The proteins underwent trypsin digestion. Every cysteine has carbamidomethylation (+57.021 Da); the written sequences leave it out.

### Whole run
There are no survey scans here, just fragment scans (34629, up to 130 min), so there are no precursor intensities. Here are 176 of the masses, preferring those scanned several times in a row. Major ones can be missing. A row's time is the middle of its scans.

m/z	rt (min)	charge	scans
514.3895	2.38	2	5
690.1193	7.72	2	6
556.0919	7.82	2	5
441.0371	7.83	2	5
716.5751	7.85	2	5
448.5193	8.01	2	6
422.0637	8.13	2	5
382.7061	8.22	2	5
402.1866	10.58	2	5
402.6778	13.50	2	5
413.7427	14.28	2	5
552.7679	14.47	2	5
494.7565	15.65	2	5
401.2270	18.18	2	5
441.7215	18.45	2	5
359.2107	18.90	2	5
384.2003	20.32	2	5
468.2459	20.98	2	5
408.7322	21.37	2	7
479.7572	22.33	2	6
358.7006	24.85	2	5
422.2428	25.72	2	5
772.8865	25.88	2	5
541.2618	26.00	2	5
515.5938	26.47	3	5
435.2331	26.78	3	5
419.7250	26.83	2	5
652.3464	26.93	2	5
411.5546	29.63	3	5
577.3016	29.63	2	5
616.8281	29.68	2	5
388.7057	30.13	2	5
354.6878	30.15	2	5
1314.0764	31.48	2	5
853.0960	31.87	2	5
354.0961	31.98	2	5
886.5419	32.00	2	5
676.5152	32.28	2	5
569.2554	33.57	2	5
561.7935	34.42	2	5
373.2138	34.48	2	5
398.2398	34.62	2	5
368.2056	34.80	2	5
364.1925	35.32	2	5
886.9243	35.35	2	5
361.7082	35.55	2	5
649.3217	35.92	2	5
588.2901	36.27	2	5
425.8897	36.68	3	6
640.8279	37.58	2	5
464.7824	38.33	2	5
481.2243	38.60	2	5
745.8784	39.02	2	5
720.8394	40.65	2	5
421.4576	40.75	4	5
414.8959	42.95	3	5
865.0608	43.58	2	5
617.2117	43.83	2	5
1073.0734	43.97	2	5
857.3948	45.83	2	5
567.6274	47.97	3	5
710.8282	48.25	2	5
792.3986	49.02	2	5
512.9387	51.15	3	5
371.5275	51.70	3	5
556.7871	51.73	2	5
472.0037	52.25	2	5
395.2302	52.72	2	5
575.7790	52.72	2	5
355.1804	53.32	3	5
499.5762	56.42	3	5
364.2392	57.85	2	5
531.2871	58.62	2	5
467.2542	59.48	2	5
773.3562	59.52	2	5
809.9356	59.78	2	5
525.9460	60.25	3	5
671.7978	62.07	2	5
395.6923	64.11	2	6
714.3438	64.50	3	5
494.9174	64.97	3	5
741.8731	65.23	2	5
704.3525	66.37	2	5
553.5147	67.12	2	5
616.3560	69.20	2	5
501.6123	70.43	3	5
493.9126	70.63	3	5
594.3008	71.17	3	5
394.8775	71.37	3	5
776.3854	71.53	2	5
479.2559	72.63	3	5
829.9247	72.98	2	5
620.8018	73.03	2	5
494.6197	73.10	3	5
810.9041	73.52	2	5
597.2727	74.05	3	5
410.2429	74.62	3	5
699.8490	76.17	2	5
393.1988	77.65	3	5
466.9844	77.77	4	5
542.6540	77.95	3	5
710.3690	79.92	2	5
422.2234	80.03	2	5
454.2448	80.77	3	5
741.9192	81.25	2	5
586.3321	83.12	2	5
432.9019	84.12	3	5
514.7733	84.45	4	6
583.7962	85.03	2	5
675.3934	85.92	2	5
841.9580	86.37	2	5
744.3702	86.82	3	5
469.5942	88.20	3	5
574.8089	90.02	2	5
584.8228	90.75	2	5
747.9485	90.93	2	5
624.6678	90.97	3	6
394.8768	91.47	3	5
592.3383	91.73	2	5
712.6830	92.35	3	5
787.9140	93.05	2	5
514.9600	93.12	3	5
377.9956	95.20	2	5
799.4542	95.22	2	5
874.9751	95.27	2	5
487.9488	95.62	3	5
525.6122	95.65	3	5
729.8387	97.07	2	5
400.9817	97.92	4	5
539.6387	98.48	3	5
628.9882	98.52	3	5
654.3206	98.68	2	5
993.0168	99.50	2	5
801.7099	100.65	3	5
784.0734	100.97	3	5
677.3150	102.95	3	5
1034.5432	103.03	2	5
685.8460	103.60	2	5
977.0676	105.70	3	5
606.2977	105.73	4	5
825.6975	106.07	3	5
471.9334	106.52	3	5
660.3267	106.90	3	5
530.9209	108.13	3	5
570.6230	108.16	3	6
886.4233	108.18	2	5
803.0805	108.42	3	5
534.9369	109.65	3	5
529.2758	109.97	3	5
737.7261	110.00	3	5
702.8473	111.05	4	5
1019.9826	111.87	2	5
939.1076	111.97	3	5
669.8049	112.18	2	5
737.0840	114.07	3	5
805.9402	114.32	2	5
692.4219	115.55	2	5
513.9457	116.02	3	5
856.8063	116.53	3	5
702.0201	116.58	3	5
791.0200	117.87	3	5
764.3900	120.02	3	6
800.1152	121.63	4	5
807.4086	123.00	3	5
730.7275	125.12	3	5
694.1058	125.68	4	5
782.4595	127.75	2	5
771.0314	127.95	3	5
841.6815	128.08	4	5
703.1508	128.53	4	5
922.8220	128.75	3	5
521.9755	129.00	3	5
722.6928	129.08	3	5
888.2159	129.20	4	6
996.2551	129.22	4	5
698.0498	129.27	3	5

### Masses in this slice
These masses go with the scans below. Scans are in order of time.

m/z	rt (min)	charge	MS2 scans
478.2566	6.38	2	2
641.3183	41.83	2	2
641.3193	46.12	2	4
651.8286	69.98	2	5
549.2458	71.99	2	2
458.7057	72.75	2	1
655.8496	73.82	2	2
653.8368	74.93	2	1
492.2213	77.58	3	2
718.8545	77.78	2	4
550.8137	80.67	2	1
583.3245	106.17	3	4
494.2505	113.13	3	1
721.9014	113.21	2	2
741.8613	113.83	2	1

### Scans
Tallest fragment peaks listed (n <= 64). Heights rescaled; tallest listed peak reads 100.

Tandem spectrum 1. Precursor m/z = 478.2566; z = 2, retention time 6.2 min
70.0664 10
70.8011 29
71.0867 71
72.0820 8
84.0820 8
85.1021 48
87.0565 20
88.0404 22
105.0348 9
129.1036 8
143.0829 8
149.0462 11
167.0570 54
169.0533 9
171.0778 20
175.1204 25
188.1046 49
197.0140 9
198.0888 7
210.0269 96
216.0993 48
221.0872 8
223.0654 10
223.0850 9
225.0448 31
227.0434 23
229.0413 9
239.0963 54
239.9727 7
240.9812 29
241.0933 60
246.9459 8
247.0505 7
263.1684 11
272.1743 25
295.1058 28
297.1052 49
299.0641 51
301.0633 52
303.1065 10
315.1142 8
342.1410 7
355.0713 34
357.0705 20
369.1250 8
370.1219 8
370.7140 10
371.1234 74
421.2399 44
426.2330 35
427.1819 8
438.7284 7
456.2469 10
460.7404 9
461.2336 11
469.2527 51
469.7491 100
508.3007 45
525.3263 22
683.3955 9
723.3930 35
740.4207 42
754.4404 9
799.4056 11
Call: NTGSAPRPR
Estimated probability: 0.99
Annotated peaks:
70.07,P immonium
87.06,a1
175.12,y1
188.10,a2
198.09,b2-H2O
216.10,b2
263.17,y4++
272.17,y2
342.14,b4-H2O
370.71,y7++
421.24,y8++
469.25,prec-H2O++
469.75,prec-NH3++
508.30,y4-NH3
525.33,y4
683.40,y6
723.39,y7-NH3
740.42,y7

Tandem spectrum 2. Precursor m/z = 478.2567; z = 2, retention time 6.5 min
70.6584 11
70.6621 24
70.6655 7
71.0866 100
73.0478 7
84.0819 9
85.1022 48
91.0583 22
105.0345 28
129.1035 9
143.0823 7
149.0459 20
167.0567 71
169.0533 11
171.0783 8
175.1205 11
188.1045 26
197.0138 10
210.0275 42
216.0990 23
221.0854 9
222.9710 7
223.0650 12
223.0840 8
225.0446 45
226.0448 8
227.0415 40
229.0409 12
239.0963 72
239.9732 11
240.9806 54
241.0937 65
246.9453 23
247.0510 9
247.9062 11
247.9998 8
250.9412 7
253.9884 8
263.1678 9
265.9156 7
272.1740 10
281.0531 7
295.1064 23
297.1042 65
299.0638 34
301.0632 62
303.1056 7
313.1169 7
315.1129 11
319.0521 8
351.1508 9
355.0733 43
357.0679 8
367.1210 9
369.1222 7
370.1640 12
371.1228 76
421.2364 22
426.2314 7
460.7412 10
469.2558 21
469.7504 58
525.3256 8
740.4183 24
Same precursor as scan 1 and at about the same time. The peaks in common include that scan's b2, y1, y2, y4, y4++, y7 and y8++.
Call: NTGSAPRPR
Estimated probability: 0.90
Annotated peaks:
175.12,y1
188.10,a2
216.10,b2
263.17,y4++
272.17,y2
421.24,y8++
469.26,prec-H2O++
469.75,prec-NH3++
525.33,y4
740.42,y7

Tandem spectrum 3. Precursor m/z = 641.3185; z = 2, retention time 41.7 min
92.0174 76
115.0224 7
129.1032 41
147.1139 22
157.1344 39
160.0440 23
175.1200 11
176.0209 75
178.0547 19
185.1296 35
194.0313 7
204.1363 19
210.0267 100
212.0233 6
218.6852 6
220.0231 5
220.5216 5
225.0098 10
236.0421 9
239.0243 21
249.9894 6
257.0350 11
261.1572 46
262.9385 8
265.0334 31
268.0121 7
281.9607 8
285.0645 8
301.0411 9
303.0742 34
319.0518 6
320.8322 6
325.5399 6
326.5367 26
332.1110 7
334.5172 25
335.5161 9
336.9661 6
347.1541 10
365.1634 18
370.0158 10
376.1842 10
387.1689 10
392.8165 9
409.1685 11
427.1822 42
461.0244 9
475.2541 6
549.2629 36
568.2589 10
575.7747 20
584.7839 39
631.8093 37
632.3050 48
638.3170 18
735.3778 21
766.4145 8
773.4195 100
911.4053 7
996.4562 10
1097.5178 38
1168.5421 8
Call: IATAERMTM[+15.9949]NK
Estimated probability: 0.35
Other contenders: IATAERM[+15.9949]TMNK - 0.25
Annotated peaks (top candidate):
129.10,y1-H2O
147.11,y1
157.13,a2
185.13,b2
261.16,y2
549.26,y9++
568.26,b10++
575.77,y10-H2O++
584.78,y10++
632.31,prec-H2O++
996.46,y8
1097.52,y9
1168.54,y10

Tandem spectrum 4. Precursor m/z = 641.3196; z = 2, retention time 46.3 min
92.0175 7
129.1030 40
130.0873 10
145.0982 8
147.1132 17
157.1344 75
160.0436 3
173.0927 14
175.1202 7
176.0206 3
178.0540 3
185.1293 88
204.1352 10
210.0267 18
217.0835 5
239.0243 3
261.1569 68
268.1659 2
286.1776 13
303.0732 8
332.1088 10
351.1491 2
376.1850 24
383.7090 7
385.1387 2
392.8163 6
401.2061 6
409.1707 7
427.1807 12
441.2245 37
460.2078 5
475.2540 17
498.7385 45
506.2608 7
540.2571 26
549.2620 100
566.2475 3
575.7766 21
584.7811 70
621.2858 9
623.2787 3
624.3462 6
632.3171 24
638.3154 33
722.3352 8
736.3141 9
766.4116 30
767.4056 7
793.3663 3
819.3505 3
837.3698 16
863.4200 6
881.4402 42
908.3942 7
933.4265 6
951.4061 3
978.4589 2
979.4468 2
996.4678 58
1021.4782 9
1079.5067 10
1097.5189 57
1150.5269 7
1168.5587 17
Call: IATAERM[+15.9949]TMNK
Estimated probability: 0.50
Other contenders: IATAERMTM[+15.9949]NK - 0.30
Annotated peaks (top candidate):
129.10,y1-H2O
130.09,y1-NH3
145.10,internal AT-CO
147.11,y1
157.13,a2
173.09,internal AT
185.13,b2
261.16,y2
268.17,b3-H2O
286.18,b3
498.74,y8++
540.26,y9-H2O++
549.26,y9++
575.78,y10-H2O++
584.78,y10++
624.35,b6-H2O
632.32,prec-H2O++
908.39,y7-NH3
978.46,y8-H2O
979.45,y8-NH3
996.47,y8
1021.48,b9
1079.51,y9-H2O
1097.52,y9
1150.53,y10-H2O
1168.56,y10

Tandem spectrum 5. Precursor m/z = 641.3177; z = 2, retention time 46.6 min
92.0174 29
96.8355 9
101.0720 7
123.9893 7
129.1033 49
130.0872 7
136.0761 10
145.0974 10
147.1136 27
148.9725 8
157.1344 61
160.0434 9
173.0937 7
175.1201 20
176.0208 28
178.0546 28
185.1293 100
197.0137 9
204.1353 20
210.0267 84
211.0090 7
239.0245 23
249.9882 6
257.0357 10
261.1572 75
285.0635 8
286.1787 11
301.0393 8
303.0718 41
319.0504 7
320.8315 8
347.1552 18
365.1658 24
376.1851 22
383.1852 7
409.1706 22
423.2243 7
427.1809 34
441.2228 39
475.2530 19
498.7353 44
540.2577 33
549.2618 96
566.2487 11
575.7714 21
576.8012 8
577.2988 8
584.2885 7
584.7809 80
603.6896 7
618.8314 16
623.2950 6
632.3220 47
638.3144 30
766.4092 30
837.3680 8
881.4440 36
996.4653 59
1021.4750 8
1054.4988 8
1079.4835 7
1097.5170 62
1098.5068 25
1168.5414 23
Call: IATAERM[+15.9949]TMNK
Estimated probability: 0.40
Other contenders: IATAERMTM[+15.9949]NK - 0.25
Annotated peaks (top candidate):
129.10,y1-H2O
130.09,y1-NH3
145.10,internal AT-CO
147.11,y1
157.13,a2
173.09,internal AT
185.13,b2
261.16,y2
286.18,b3
498.74,y8++
540.26,y9-H2O++
549.26,y9++
575.77,y10-H2O++
584.78,y10++
632.32,prec-H2O++
996.47,y8
1021.48,b9
1097.52,y9
1168.54,y10

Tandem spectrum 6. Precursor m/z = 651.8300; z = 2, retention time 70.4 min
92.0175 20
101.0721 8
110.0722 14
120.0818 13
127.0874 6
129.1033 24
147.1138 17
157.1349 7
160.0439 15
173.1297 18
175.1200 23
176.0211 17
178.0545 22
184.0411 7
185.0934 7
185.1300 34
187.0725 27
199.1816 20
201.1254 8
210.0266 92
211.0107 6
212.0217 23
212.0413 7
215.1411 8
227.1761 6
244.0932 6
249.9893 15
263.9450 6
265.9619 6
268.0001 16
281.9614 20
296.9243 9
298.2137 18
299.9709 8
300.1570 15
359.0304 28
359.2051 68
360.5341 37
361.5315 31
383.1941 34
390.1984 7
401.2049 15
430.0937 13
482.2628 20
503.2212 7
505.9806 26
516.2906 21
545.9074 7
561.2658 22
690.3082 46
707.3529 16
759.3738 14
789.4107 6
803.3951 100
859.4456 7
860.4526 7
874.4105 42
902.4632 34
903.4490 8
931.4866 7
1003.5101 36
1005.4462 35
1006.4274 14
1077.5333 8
Call: GEITVLESDPSR
Estimated probability: 0.99
Annotated peaks:
175.12,y1
187.07,b2
300.16,b3
359.21,y3
383.19,b4-H2O
401.20,b4
482.26,b5-H2O
561.27,y5
690.31,y6
803.40,y7
902.46,y8
1003.51,y9
Another precursor seems to contribute: LAIMDQDGANVR/2 at m/z 651.83, with b2 185.13, b3 298.21, y5 516.29, y7 759.37, y8 874.41, y9 1005.45

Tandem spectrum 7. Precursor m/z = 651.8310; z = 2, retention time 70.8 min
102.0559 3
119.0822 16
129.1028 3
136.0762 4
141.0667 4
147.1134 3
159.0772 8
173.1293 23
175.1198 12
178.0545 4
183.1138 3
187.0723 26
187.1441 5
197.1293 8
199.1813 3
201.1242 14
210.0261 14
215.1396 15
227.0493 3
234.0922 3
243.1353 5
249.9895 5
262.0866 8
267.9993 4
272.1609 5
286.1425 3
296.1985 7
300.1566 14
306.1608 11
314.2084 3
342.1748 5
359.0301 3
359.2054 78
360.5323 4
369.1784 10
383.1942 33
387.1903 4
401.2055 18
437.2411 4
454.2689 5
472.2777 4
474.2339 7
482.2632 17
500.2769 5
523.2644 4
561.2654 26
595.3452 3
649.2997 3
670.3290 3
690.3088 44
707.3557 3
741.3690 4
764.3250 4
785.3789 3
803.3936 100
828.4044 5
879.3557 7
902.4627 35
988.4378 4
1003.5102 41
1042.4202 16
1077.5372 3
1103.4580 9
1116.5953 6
Same precursor as scan 6 and at about the same time. Shared peaks include that scan's b4, y1, y3, y5, y6, y7, y8 and y9.
Call: GEITVLESDPSR
Estimated probability: 0.99
Annotated peaks:
102.06,E immonium
159.08,a2
175.12,y1
187.07,b2
187.14,internal IT-CO
197.13,internal IT-H2O
215.14,internal IT
243.14,internal EI
272.16,a3
296.20,internal ITV-H2O
300.16,b3
314.21,internal ITV
342.17,y3-NH3
359.21,y3
383.19,b4-H2O
401.21,b4
472.28,a5
474.23,y4
482.26,b5-H2O
500.28,b5
561.27,y5
595.35,b6-H2O
690.31,y6
785.38,y7-H2O
803.39,y7
902.46,y8
1003.51,y9
1116.60,y10
Another precursor seems to contribute: SIDCSAFGYQR/2 at m/z 652.29, with b2 201.12, y4 523.26, y6 741.37, y7 828.40, y8 988.44, y9 1103.46

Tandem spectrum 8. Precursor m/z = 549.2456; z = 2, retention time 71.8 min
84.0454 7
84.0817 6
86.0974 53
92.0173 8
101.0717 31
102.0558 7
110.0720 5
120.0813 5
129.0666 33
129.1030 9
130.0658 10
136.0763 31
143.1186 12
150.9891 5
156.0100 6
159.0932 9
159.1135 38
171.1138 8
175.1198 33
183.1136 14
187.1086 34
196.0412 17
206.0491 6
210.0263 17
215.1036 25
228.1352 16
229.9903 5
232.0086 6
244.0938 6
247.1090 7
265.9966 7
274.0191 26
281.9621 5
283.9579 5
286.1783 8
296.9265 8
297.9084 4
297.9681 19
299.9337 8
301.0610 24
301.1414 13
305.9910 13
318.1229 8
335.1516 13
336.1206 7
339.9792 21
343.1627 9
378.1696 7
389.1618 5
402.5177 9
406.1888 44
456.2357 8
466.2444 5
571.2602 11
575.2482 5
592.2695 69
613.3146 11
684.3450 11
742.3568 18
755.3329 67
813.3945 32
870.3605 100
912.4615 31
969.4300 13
Call: GAVDYWACR
Estimated probability: 0.99
Annotated peaks:
101.07,a2
129.07,b2
136.08,Y immonium
143.12,internal AV-CO
159.09,W immonium
171.11,internal AV
175.12,y1
187.11,internal VD-CO
215.10,internal VD
228.14,b3
318.12,y2-NH3
335.15,y2
343.16,b4
378.17,y5++
389.16,y3-NH3
406.19,y3
575.25,y4-NH3
592.27,y4
755.33,y5
870.36,y6
969.43,y7

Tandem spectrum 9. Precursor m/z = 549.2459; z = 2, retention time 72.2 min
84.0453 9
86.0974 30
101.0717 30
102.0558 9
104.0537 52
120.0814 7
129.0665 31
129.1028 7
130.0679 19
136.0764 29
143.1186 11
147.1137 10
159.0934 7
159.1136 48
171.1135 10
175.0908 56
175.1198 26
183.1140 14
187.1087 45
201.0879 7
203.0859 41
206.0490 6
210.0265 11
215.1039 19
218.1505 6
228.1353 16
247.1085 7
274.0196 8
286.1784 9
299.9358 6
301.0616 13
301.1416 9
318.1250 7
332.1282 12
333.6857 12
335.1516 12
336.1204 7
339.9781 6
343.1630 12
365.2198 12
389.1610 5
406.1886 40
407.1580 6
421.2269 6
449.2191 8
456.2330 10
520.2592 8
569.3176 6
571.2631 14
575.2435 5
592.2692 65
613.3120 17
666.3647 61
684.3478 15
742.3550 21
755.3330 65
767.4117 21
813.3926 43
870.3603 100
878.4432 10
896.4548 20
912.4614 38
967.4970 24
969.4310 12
The same precursor as scan 8 and at about the same time. The peaks in common include that scan's b4, y1, y2, y3, y4, y5, y6 and y7.
Call: GAVDYWACR
Estimated probability: 0.99
Annotated peaks:
101.07,a2
129.07,b2
136.08,Y immonium
159.09,W immonium
175.12,y1
228.14,b3
318.13,y2-NH3
335.15,y2
343.16,b4
389.16,y3-NH3
406.19,y3
575.24,y4-NH3
592.27,y4
755.33,y5
870.36,y6
969.43,y7
Another precursor seems to contribute: MAETPGFFAK/2 at m/z 549.77, with y1 147.11, b2 203.09, y2 218.15, b3 332.13, y3 365.22, y6 666.36, y7 767.41, y8 896.45, y9 967.50

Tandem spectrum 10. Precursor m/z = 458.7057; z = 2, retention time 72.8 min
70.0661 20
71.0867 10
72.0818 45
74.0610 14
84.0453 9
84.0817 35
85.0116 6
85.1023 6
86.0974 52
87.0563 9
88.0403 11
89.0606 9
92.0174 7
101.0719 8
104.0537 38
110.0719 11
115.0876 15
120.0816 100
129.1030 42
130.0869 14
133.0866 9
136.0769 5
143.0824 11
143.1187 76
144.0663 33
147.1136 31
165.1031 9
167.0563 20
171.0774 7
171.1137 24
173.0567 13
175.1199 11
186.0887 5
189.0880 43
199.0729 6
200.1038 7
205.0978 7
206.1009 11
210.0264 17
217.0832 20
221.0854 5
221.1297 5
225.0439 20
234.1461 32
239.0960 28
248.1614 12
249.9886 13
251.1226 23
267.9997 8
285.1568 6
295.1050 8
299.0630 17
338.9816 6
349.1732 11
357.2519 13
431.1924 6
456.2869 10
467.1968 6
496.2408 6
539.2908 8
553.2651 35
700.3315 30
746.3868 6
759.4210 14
Call: DTFGFDSK
Estimated probability: 0.99
Annotated peaks:
74.06,T immonium
84.08,K-NH3 immonium
88.04,a1
120.08,F immonium
129.10,y1-H2O
130.09,y1-NH3
147.11,y1
189.09,a2
199.07,b2-H2O
217.08,b2
234.15,y2
349.17,y3
467.20,internal FGFD
496.24,y4
553.27,y5
700.33,y6

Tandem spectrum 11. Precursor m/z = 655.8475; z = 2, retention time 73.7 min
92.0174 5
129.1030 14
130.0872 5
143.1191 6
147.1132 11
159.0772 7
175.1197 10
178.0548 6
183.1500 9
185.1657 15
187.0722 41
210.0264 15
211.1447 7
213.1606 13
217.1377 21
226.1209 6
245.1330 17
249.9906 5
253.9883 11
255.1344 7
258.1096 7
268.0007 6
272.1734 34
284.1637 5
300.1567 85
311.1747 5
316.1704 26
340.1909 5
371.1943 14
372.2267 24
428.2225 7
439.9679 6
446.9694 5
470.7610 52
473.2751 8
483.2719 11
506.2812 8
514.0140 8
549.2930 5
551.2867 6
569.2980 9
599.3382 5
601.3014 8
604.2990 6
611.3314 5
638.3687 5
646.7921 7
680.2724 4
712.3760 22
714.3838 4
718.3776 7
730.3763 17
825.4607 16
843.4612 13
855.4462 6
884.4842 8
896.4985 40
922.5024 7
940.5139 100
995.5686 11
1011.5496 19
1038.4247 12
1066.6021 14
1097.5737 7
Call: DALAPLEQTPQK
Estimated probability: 0.90
Annotated peaks:
129.10,y1-H2O
130.09,y1-NH3
147.11,y1
159.08,a2
183.15,internal PL-CO
187.07,b2
211.14,internal PL
226.12,internal PQ
258.11,internal EQ
300.16,b3
340.19,internal PLE
371.19,b4
372.23,y3
470.76,y8++
473.28,y4
506.28,y9++
569.30,internal PLEQT
730.38,y6
843.46,y7
922.50,y8-H2O
940.51,y8
1011.55,y9

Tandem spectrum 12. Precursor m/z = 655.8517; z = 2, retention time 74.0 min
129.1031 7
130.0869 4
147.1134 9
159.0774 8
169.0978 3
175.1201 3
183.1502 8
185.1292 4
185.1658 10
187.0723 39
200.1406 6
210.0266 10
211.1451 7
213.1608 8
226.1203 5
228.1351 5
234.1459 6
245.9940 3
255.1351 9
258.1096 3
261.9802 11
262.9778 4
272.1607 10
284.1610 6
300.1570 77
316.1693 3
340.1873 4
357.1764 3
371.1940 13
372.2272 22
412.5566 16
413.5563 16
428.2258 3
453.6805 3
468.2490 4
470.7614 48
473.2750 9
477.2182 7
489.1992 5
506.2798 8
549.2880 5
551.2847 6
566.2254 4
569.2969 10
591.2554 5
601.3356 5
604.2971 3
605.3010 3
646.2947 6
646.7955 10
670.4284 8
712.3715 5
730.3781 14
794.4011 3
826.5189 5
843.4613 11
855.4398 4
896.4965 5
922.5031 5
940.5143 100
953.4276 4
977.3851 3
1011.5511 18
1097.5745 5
The same precursor as scan 11 and at about the same time. Recurring here: that scan's y3, y4, y6, y7, y8, y8++, y9 and y9++.
Call: DALAPLEQTPQK
Estimated probability: 0.99
Annotated peaks:
129.10,y1-H2O
130.09,y1-NH3
147.11,y1
159.08,a2
169.10,internal AP
183.15,internal PL-CO
185.13,internal AL
187.07,b2
211.15,internal PL
226.12,internal PQ
258.11,internal EQ
272.16,a3
300.16,b3
340.19,internal PLE
357.18,y6-NH3++
371.19,b4
372.23,y3
468.25,b5
470.76,y8++
473.28,y4
506.28,y9++
569.30,internal PLEQT
601.34,y5
712.37,y6-H2O
730.38,y6
843.46,y7
922.50,y8-H2O
940.51,y8
1011.55,y9

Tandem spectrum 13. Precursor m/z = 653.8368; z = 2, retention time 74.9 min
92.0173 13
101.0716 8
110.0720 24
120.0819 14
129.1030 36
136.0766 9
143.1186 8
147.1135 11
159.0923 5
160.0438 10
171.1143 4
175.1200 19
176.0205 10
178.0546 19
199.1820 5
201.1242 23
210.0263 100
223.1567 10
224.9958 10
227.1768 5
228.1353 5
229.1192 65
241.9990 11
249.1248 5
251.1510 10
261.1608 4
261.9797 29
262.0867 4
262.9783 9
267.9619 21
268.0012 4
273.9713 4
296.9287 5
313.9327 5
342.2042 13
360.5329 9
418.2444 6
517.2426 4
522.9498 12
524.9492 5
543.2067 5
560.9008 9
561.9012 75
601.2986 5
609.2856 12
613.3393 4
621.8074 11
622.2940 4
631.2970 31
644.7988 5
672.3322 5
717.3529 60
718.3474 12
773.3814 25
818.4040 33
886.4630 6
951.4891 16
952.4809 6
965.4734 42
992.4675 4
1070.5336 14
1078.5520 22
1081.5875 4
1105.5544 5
Call: VEIFTPSDATAR
Estimated probability: 0.99
Annotated peaks:
120.08,F immonium
175.12,y1
201.12,a2
229.12,b2
342.20,b3
418.24,y4
717.35,y7
818.40,y8
965.47,y9
1078.55,y10

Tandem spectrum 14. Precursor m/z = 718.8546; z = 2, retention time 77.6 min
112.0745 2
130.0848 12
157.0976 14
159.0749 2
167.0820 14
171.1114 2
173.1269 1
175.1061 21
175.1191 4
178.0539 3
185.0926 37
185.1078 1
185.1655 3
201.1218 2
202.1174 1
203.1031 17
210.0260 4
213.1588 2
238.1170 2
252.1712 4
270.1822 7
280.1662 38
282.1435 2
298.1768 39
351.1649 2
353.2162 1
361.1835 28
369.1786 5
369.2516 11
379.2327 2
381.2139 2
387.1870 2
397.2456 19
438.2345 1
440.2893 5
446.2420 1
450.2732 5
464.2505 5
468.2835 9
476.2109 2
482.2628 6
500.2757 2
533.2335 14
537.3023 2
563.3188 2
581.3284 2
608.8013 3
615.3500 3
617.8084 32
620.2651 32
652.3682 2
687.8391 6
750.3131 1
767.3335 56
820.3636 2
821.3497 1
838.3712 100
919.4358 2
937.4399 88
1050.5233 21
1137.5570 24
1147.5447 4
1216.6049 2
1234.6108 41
Call: TTPSIVAFSGDGER
Estimated probability: 0.99
Annotated peaks:
171.11,internal VA
173.13,internal SI-CO
175.11,a2
175.12,y1
185.09,b2-H2O
185.17,internal IV-CO
201.12,internal SI
203.10,b2
213.16,internal IV
280.17,internal PSI-H2O
282.14,b3-H2O
298.18,internal PSI
361.18,y3
369.18,b4-H2O
387.19,b4
397.25,internal PSIV
468.28,internal PSIVA
476.21,y4
482.26,b5-H2O
500.28,b5
533.23,y5
581.33,b6-H2O
608.80,y12-H2O++
615.35,internal PSIVAF
617.81,y12++
620.27,y6
652.37,b7-H2O
750.31,y7-NH3
767.33,y7
820.36,y8-H2O
821.35,y8-NH3
838.37,y8
919.44,y9-H2O
937.44,y9
1050.52,y10
1137.56,y11
1216.60,y12-H2O
1234.61,y12

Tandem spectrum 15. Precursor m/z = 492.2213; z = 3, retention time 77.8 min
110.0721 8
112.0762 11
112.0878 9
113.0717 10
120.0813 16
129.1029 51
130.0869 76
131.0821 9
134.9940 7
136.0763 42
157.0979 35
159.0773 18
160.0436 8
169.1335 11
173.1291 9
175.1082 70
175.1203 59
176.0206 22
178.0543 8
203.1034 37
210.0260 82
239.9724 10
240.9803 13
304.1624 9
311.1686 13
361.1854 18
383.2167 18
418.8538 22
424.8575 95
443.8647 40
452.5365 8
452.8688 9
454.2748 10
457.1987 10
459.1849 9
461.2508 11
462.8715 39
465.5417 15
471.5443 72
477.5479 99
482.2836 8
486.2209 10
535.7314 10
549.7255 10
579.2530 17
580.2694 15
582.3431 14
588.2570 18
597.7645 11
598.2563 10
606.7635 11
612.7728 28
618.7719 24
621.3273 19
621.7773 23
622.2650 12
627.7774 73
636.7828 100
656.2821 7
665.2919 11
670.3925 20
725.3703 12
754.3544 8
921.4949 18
Call: TTPSIVAFSGDGER with a calcium ion in place of two protons (+37.947 Da); the site is not settled
Estimated probability: 0.40
Annotated peaks:
112.09,R-NH3 immonium
120.08,F immonium
175.11,a2
175.12,y1
203.10,b2
304.16,y2
361.19,y3
424.86,y12+++
486.22,prec-H2O+++
535.73,y10-H2O++
579.25,y11-H2O++
588.26,y11++
627.78,y12-H2O++
636.78,y12++

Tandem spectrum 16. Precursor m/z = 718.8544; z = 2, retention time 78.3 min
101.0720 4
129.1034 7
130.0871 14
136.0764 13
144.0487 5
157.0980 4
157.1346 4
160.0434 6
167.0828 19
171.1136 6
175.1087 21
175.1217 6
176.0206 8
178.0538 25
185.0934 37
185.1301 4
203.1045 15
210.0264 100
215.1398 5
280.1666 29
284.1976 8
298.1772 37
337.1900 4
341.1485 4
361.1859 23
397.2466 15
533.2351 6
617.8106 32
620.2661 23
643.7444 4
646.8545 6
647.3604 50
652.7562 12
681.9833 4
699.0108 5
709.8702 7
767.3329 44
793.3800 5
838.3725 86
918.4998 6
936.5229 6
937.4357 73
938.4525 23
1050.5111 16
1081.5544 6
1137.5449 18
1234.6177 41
Same precursor as scan 14. The peaks in common include scan 14's y6, y7, y8, y9, y10, y11, y12 and y12++.
Call: TTPSIVAFSGDGER
Estimated probability: 0.99
Annotated peaks:
171.11,internal VA
175.11,a2
175.12,y1
185.09,b2-H2O
203.10,b2
280.17,internal PSI-H2O
284.20,internal IVA
298.18,internal PSI
361.19,y3
397.25,internal PSIV
533.24,y5
617.81,y12++
620.27,y6
767.33,y7
838.37,y8
937.44,y9
1050.51,y10
1137.54,y11
1234.62,y12

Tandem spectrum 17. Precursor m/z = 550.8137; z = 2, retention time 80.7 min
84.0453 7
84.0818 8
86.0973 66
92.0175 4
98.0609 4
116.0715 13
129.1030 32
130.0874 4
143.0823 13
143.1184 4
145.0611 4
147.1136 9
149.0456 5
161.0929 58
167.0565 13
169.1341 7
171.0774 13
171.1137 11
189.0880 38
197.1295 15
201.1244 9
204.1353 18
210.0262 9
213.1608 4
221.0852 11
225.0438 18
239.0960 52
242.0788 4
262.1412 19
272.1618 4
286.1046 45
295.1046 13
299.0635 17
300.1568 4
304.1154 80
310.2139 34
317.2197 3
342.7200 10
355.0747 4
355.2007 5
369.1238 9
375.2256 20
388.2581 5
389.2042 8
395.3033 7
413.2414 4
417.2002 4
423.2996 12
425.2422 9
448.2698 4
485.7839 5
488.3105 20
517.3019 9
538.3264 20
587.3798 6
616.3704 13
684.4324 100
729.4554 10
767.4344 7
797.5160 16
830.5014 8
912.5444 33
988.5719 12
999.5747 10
Call: TSDLPVLIDK
Estimated probability: 0.99
Annotated peaks:
84.08,K-NH3 immonium
86.10,L/I immonium
129.10,y1-H2O
130.09,y1-NH3
147.11,y1
161.09,a2
169.13,internal PV-CO
171.08,b2-H2O
189.09,b2
197.13,internal PV
213.16,internal VL
262.14,y2
286.10,b3-H2O
304.12,b3
310.21,internal LPV
342.72,y6++
375.23,y3
389.20,a4
417.20,b4
423.30,internal LPVL
425.24,internal DLPV
488.31,y4
538.33,internal PVLID
587.38,y5
684.43,y6
797.52,y7
912.54,y8
999.57,y9
Another precursor seems to contribute: LGTTLVEAIKG/2 at m/z 551.33, with b2 171.11, y2 204.14, b3 272.16, y3 317.22, y4 388.26, y5 517.30, y6 616.37, y7 729.46, y8 830.50, y10 988.57

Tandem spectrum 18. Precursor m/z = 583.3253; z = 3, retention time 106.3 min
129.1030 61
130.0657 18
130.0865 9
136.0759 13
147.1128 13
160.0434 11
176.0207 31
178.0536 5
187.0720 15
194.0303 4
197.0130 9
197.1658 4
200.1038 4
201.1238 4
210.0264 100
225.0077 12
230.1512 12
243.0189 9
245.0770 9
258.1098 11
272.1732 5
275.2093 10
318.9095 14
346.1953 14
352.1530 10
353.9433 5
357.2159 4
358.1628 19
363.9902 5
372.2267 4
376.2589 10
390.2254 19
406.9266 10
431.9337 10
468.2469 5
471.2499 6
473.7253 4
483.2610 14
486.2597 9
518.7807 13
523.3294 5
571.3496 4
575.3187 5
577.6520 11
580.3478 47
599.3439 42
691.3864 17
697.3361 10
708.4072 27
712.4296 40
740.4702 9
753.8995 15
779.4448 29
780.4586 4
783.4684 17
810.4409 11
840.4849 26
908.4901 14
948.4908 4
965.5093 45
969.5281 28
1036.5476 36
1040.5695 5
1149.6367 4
Call: KLDELLAGEAQGFTKK
Estimated probability: 0.99
Annotated peaks:
129.10,y1-H2O
130.09,y1-NH3
147.11,y1
187.07,internal GE
200.10,internal AQ
230.15,internal TK
245.08,internal DE
258.11,internal AGE
275.21,y2
346.20,y6-NH3++
357.22,b3
358.16,internal LDE
376.26,y3
390.23,y7++
468.25,b4-H2O
471.25,internal LDEL
483.26,y9++
486.26,b4
518.78,y10++
523.33,y4
571.35,a5
575.32,y11++
577.65,prec-NH3+++
580.35,y5
599.34,b5
691.39,y6-NH3
708.41,y6
712.43,b6
753.90,y14++
779.44,y7
783.47,b7
810.44,y15++
840.48,b8
908.49,y8
948.49,y9-NH3
965.51,y9
969.53,b9
1036.55,y10
1040.57,b10
1149.64,y11

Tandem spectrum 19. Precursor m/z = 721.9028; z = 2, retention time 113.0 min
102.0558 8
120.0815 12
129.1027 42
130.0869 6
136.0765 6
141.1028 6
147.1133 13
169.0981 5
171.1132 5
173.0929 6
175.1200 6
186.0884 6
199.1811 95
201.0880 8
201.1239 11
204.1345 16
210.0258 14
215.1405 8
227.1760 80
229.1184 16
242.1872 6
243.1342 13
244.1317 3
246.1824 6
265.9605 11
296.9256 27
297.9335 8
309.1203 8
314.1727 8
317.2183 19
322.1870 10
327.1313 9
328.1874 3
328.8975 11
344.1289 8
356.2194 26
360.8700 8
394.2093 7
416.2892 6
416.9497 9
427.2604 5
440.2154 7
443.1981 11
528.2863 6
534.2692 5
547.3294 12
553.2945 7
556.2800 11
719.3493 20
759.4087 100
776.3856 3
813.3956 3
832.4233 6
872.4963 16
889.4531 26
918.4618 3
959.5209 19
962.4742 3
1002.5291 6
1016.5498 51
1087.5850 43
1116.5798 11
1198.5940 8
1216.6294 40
Call: LLEAGSLPDMVLGK
Estimated probability: 0.99
Annotated peaks:
102.06,E immonium
129.10,y1-H2O
130.09,y1-NH3
147.11,y1
171.11,internal LG
173.09,internal EA-CO
199.18,a2
201.09,internal EA
201.12,internal SL
204.13,y2
215.14,internal LE-CO
227.18,b2
243.13,internal LE
314.17,internal LEA
317.22,y3
344.13,internal PDM
356.22,b3
416.29,y4
427.26,b4
443.20,internal PDMV
547.33,y5
553.29,b6-H2O
556.28,internal PDMVL
759.41,y7
872.50,y8
959.52,y9
1016.55,y10
1087.59,y11
1216.63,y12

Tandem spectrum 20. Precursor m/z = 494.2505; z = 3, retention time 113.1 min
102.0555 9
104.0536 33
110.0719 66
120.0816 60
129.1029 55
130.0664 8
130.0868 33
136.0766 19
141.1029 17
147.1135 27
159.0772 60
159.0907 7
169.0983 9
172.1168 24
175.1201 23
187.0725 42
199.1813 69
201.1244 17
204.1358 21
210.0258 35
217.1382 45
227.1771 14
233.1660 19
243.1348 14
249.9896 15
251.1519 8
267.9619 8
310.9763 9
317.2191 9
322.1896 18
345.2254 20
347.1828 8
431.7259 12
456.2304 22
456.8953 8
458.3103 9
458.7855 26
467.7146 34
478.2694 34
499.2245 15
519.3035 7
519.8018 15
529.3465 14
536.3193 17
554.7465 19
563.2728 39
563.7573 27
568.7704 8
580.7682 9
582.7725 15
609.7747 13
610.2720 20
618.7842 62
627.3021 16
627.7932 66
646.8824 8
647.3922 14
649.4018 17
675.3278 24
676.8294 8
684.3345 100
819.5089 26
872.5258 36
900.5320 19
Call: LLEAGSLPDMVLGK with a calcium ion in place of two protons (+37.947 Da) (unlocalised)
Estimated probability: 0.40
Annotated peaks:
102.06,E immonium
104.05,M immonium
129.10,y1-H2O
130.09,y1-NH3
147.11,y1
199.18,a2
204.14,y2
227.18,b2
317.22,y3
563.27,y11++
618.78,y12-H2O++
627.79,y12++
675.33,y13-H2O++
684.33,y13++

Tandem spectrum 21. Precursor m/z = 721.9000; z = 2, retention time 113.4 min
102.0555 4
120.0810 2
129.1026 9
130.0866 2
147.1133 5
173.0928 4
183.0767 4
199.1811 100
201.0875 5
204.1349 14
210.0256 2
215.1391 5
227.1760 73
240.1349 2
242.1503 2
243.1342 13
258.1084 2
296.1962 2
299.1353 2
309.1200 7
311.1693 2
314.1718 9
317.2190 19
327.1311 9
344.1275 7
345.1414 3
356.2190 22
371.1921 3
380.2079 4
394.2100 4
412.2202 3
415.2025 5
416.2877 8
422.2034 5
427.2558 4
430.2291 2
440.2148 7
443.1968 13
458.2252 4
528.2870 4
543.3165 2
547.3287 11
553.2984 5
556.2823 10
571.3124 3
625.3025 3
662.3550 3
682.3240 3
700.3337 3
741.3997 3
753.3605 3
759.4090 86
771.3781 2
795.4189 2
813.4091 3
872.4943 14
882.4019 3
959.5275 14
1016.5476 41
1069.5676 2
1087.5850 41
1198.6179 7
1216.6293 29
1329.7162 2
The same precursor as scan 19 and at about the same time. Shared peaks include that scan's y4, y5, y7, y8, y9, y10, y11 and y12.
Call: LLEAGSLPDMVLGK
Estimated probability: 0.99
Annotated peaks:
102.06,E immonium
129.10,y1-H2O
130.09,y1-NH3
147.11,y1
173.09,internal EA-CO
183.08,internal EA-H2O
199.18,a2
201.09,internal EA
204.13,y2
215.14,internal LE-CO
227.18,b2
243.13,internal LE
258.11,internal EAG
314.17,internal LEA
317.22,y3
344.13,internal PDM
345.14,internal EAGS
356.22,b3
371.19,internal LEAG
380.21,y7++
416.29,y4
427.26,b4
443.20,internal PDMV
543.32,a6
547.33,y5
553.30,b6-H2O
556.28,internal PDMVL
571.31,b6
662.36,y6
741.40,y7-H2O
759.41,y7
872.49,y8
959.53,y9
1016.55,y10
1069.57,y11-H2O
1087.59,y11
1198.62,y12-H2O
1216.63,y12
1329.72,y13

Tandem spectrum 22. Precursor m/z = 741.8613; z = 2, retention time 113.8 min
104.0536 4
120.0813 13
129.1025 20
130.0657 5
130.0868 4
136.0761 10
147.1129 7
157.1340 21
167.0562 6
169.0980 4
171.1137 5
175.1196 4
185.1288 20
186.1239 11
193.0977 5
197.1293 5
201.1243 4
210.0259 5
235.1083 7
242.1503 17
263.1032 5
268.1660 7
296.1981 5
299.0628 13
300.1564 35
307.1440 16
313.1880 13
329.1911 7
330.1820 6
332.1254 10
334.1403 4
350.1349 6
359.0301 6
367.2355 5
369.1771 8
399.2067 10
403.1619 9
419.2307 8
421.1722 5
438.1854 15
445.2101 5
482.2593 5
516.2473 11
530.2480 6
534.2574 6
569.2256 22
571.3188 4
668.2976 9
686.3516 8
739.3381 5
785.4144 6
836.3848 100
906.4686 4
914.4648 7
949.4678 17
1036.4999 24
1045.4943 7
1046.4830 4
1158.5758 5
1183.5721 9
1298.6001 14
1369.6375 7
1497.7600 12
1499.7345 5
Call: IADFSLPAVMMCK
Estimated probability: 0.99
Annotated peaks:
104.05,M immonium
120.08,F immonium
129.10,y1-H2O
130.09,y1-NH3
147.11,y1
157.13,a2
169.10,internal PA
171.11,internal AV
185.13,b2
201.12,internal SL
235.11,internal FS
263.10,internal DF
268.17,internal PAV
300.16,b3
307.14,y2
332.13,internal DFS-H2O
334.14,internal ADF
350.13,internal DFS
399.21,internal PAVM
421.17,internal ADFS
438.19,y3
516.25,b5-H2O
530.25,internal PAVMM
534.26,b5
569.23,y4
668.30,y5
739.34,y6
836.38,y7
949.47,y8
1036.50,y9
1158.58,b11-H2O
1183.57,y10
1298.60,y11
1369.64,y12
Another precursor seems to contribute: AAVAVGAGKPLEIMEVDLEGPR/3 at m/z 741.40, with y1 175.12, b3 242.15, b4 313.19, y5 571.32, y6 686.35, y7 785.41, y8 914.46, y9 1045.49, y13 1497.76

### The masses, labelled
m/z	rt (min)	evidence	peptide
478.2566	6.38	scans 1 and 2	NTGSAPRPR
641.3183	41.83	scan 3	IATAERMTM[+15.9949]NK (only a guess)
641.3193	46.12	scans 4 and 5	IATAERM[+15.9949]TMNK (uncertain)
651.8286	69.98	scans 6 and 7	GEITVLESDPSR
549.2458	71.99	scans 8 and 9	GAVDYWACR
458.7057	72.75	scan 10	DTFGFDSK
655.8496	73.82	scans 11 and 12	DALAPLEQTPQK
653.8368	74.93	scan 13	VEIFTPSDATAR
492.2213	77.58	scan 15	TTPSIVAFSGDGER with a calcium ion in place of two protons (+37.947 Da) (unlocalised) (only a guess)
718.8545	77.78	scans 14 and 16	TTPSIVAFSGDGER
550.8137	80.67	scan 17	TSDLPVLIDK
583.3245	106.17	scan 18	KLDELLAGEAQGFTKK
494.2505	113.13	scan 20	LLEAGSLPDMVLGK with a calcium ion in place of two protons (+37.947 Da) (unlocalised) (only a guess)
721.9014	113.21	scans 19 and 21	LLEAGSLPDMVLGK
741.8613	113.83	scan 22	IADFSLPAVMMCK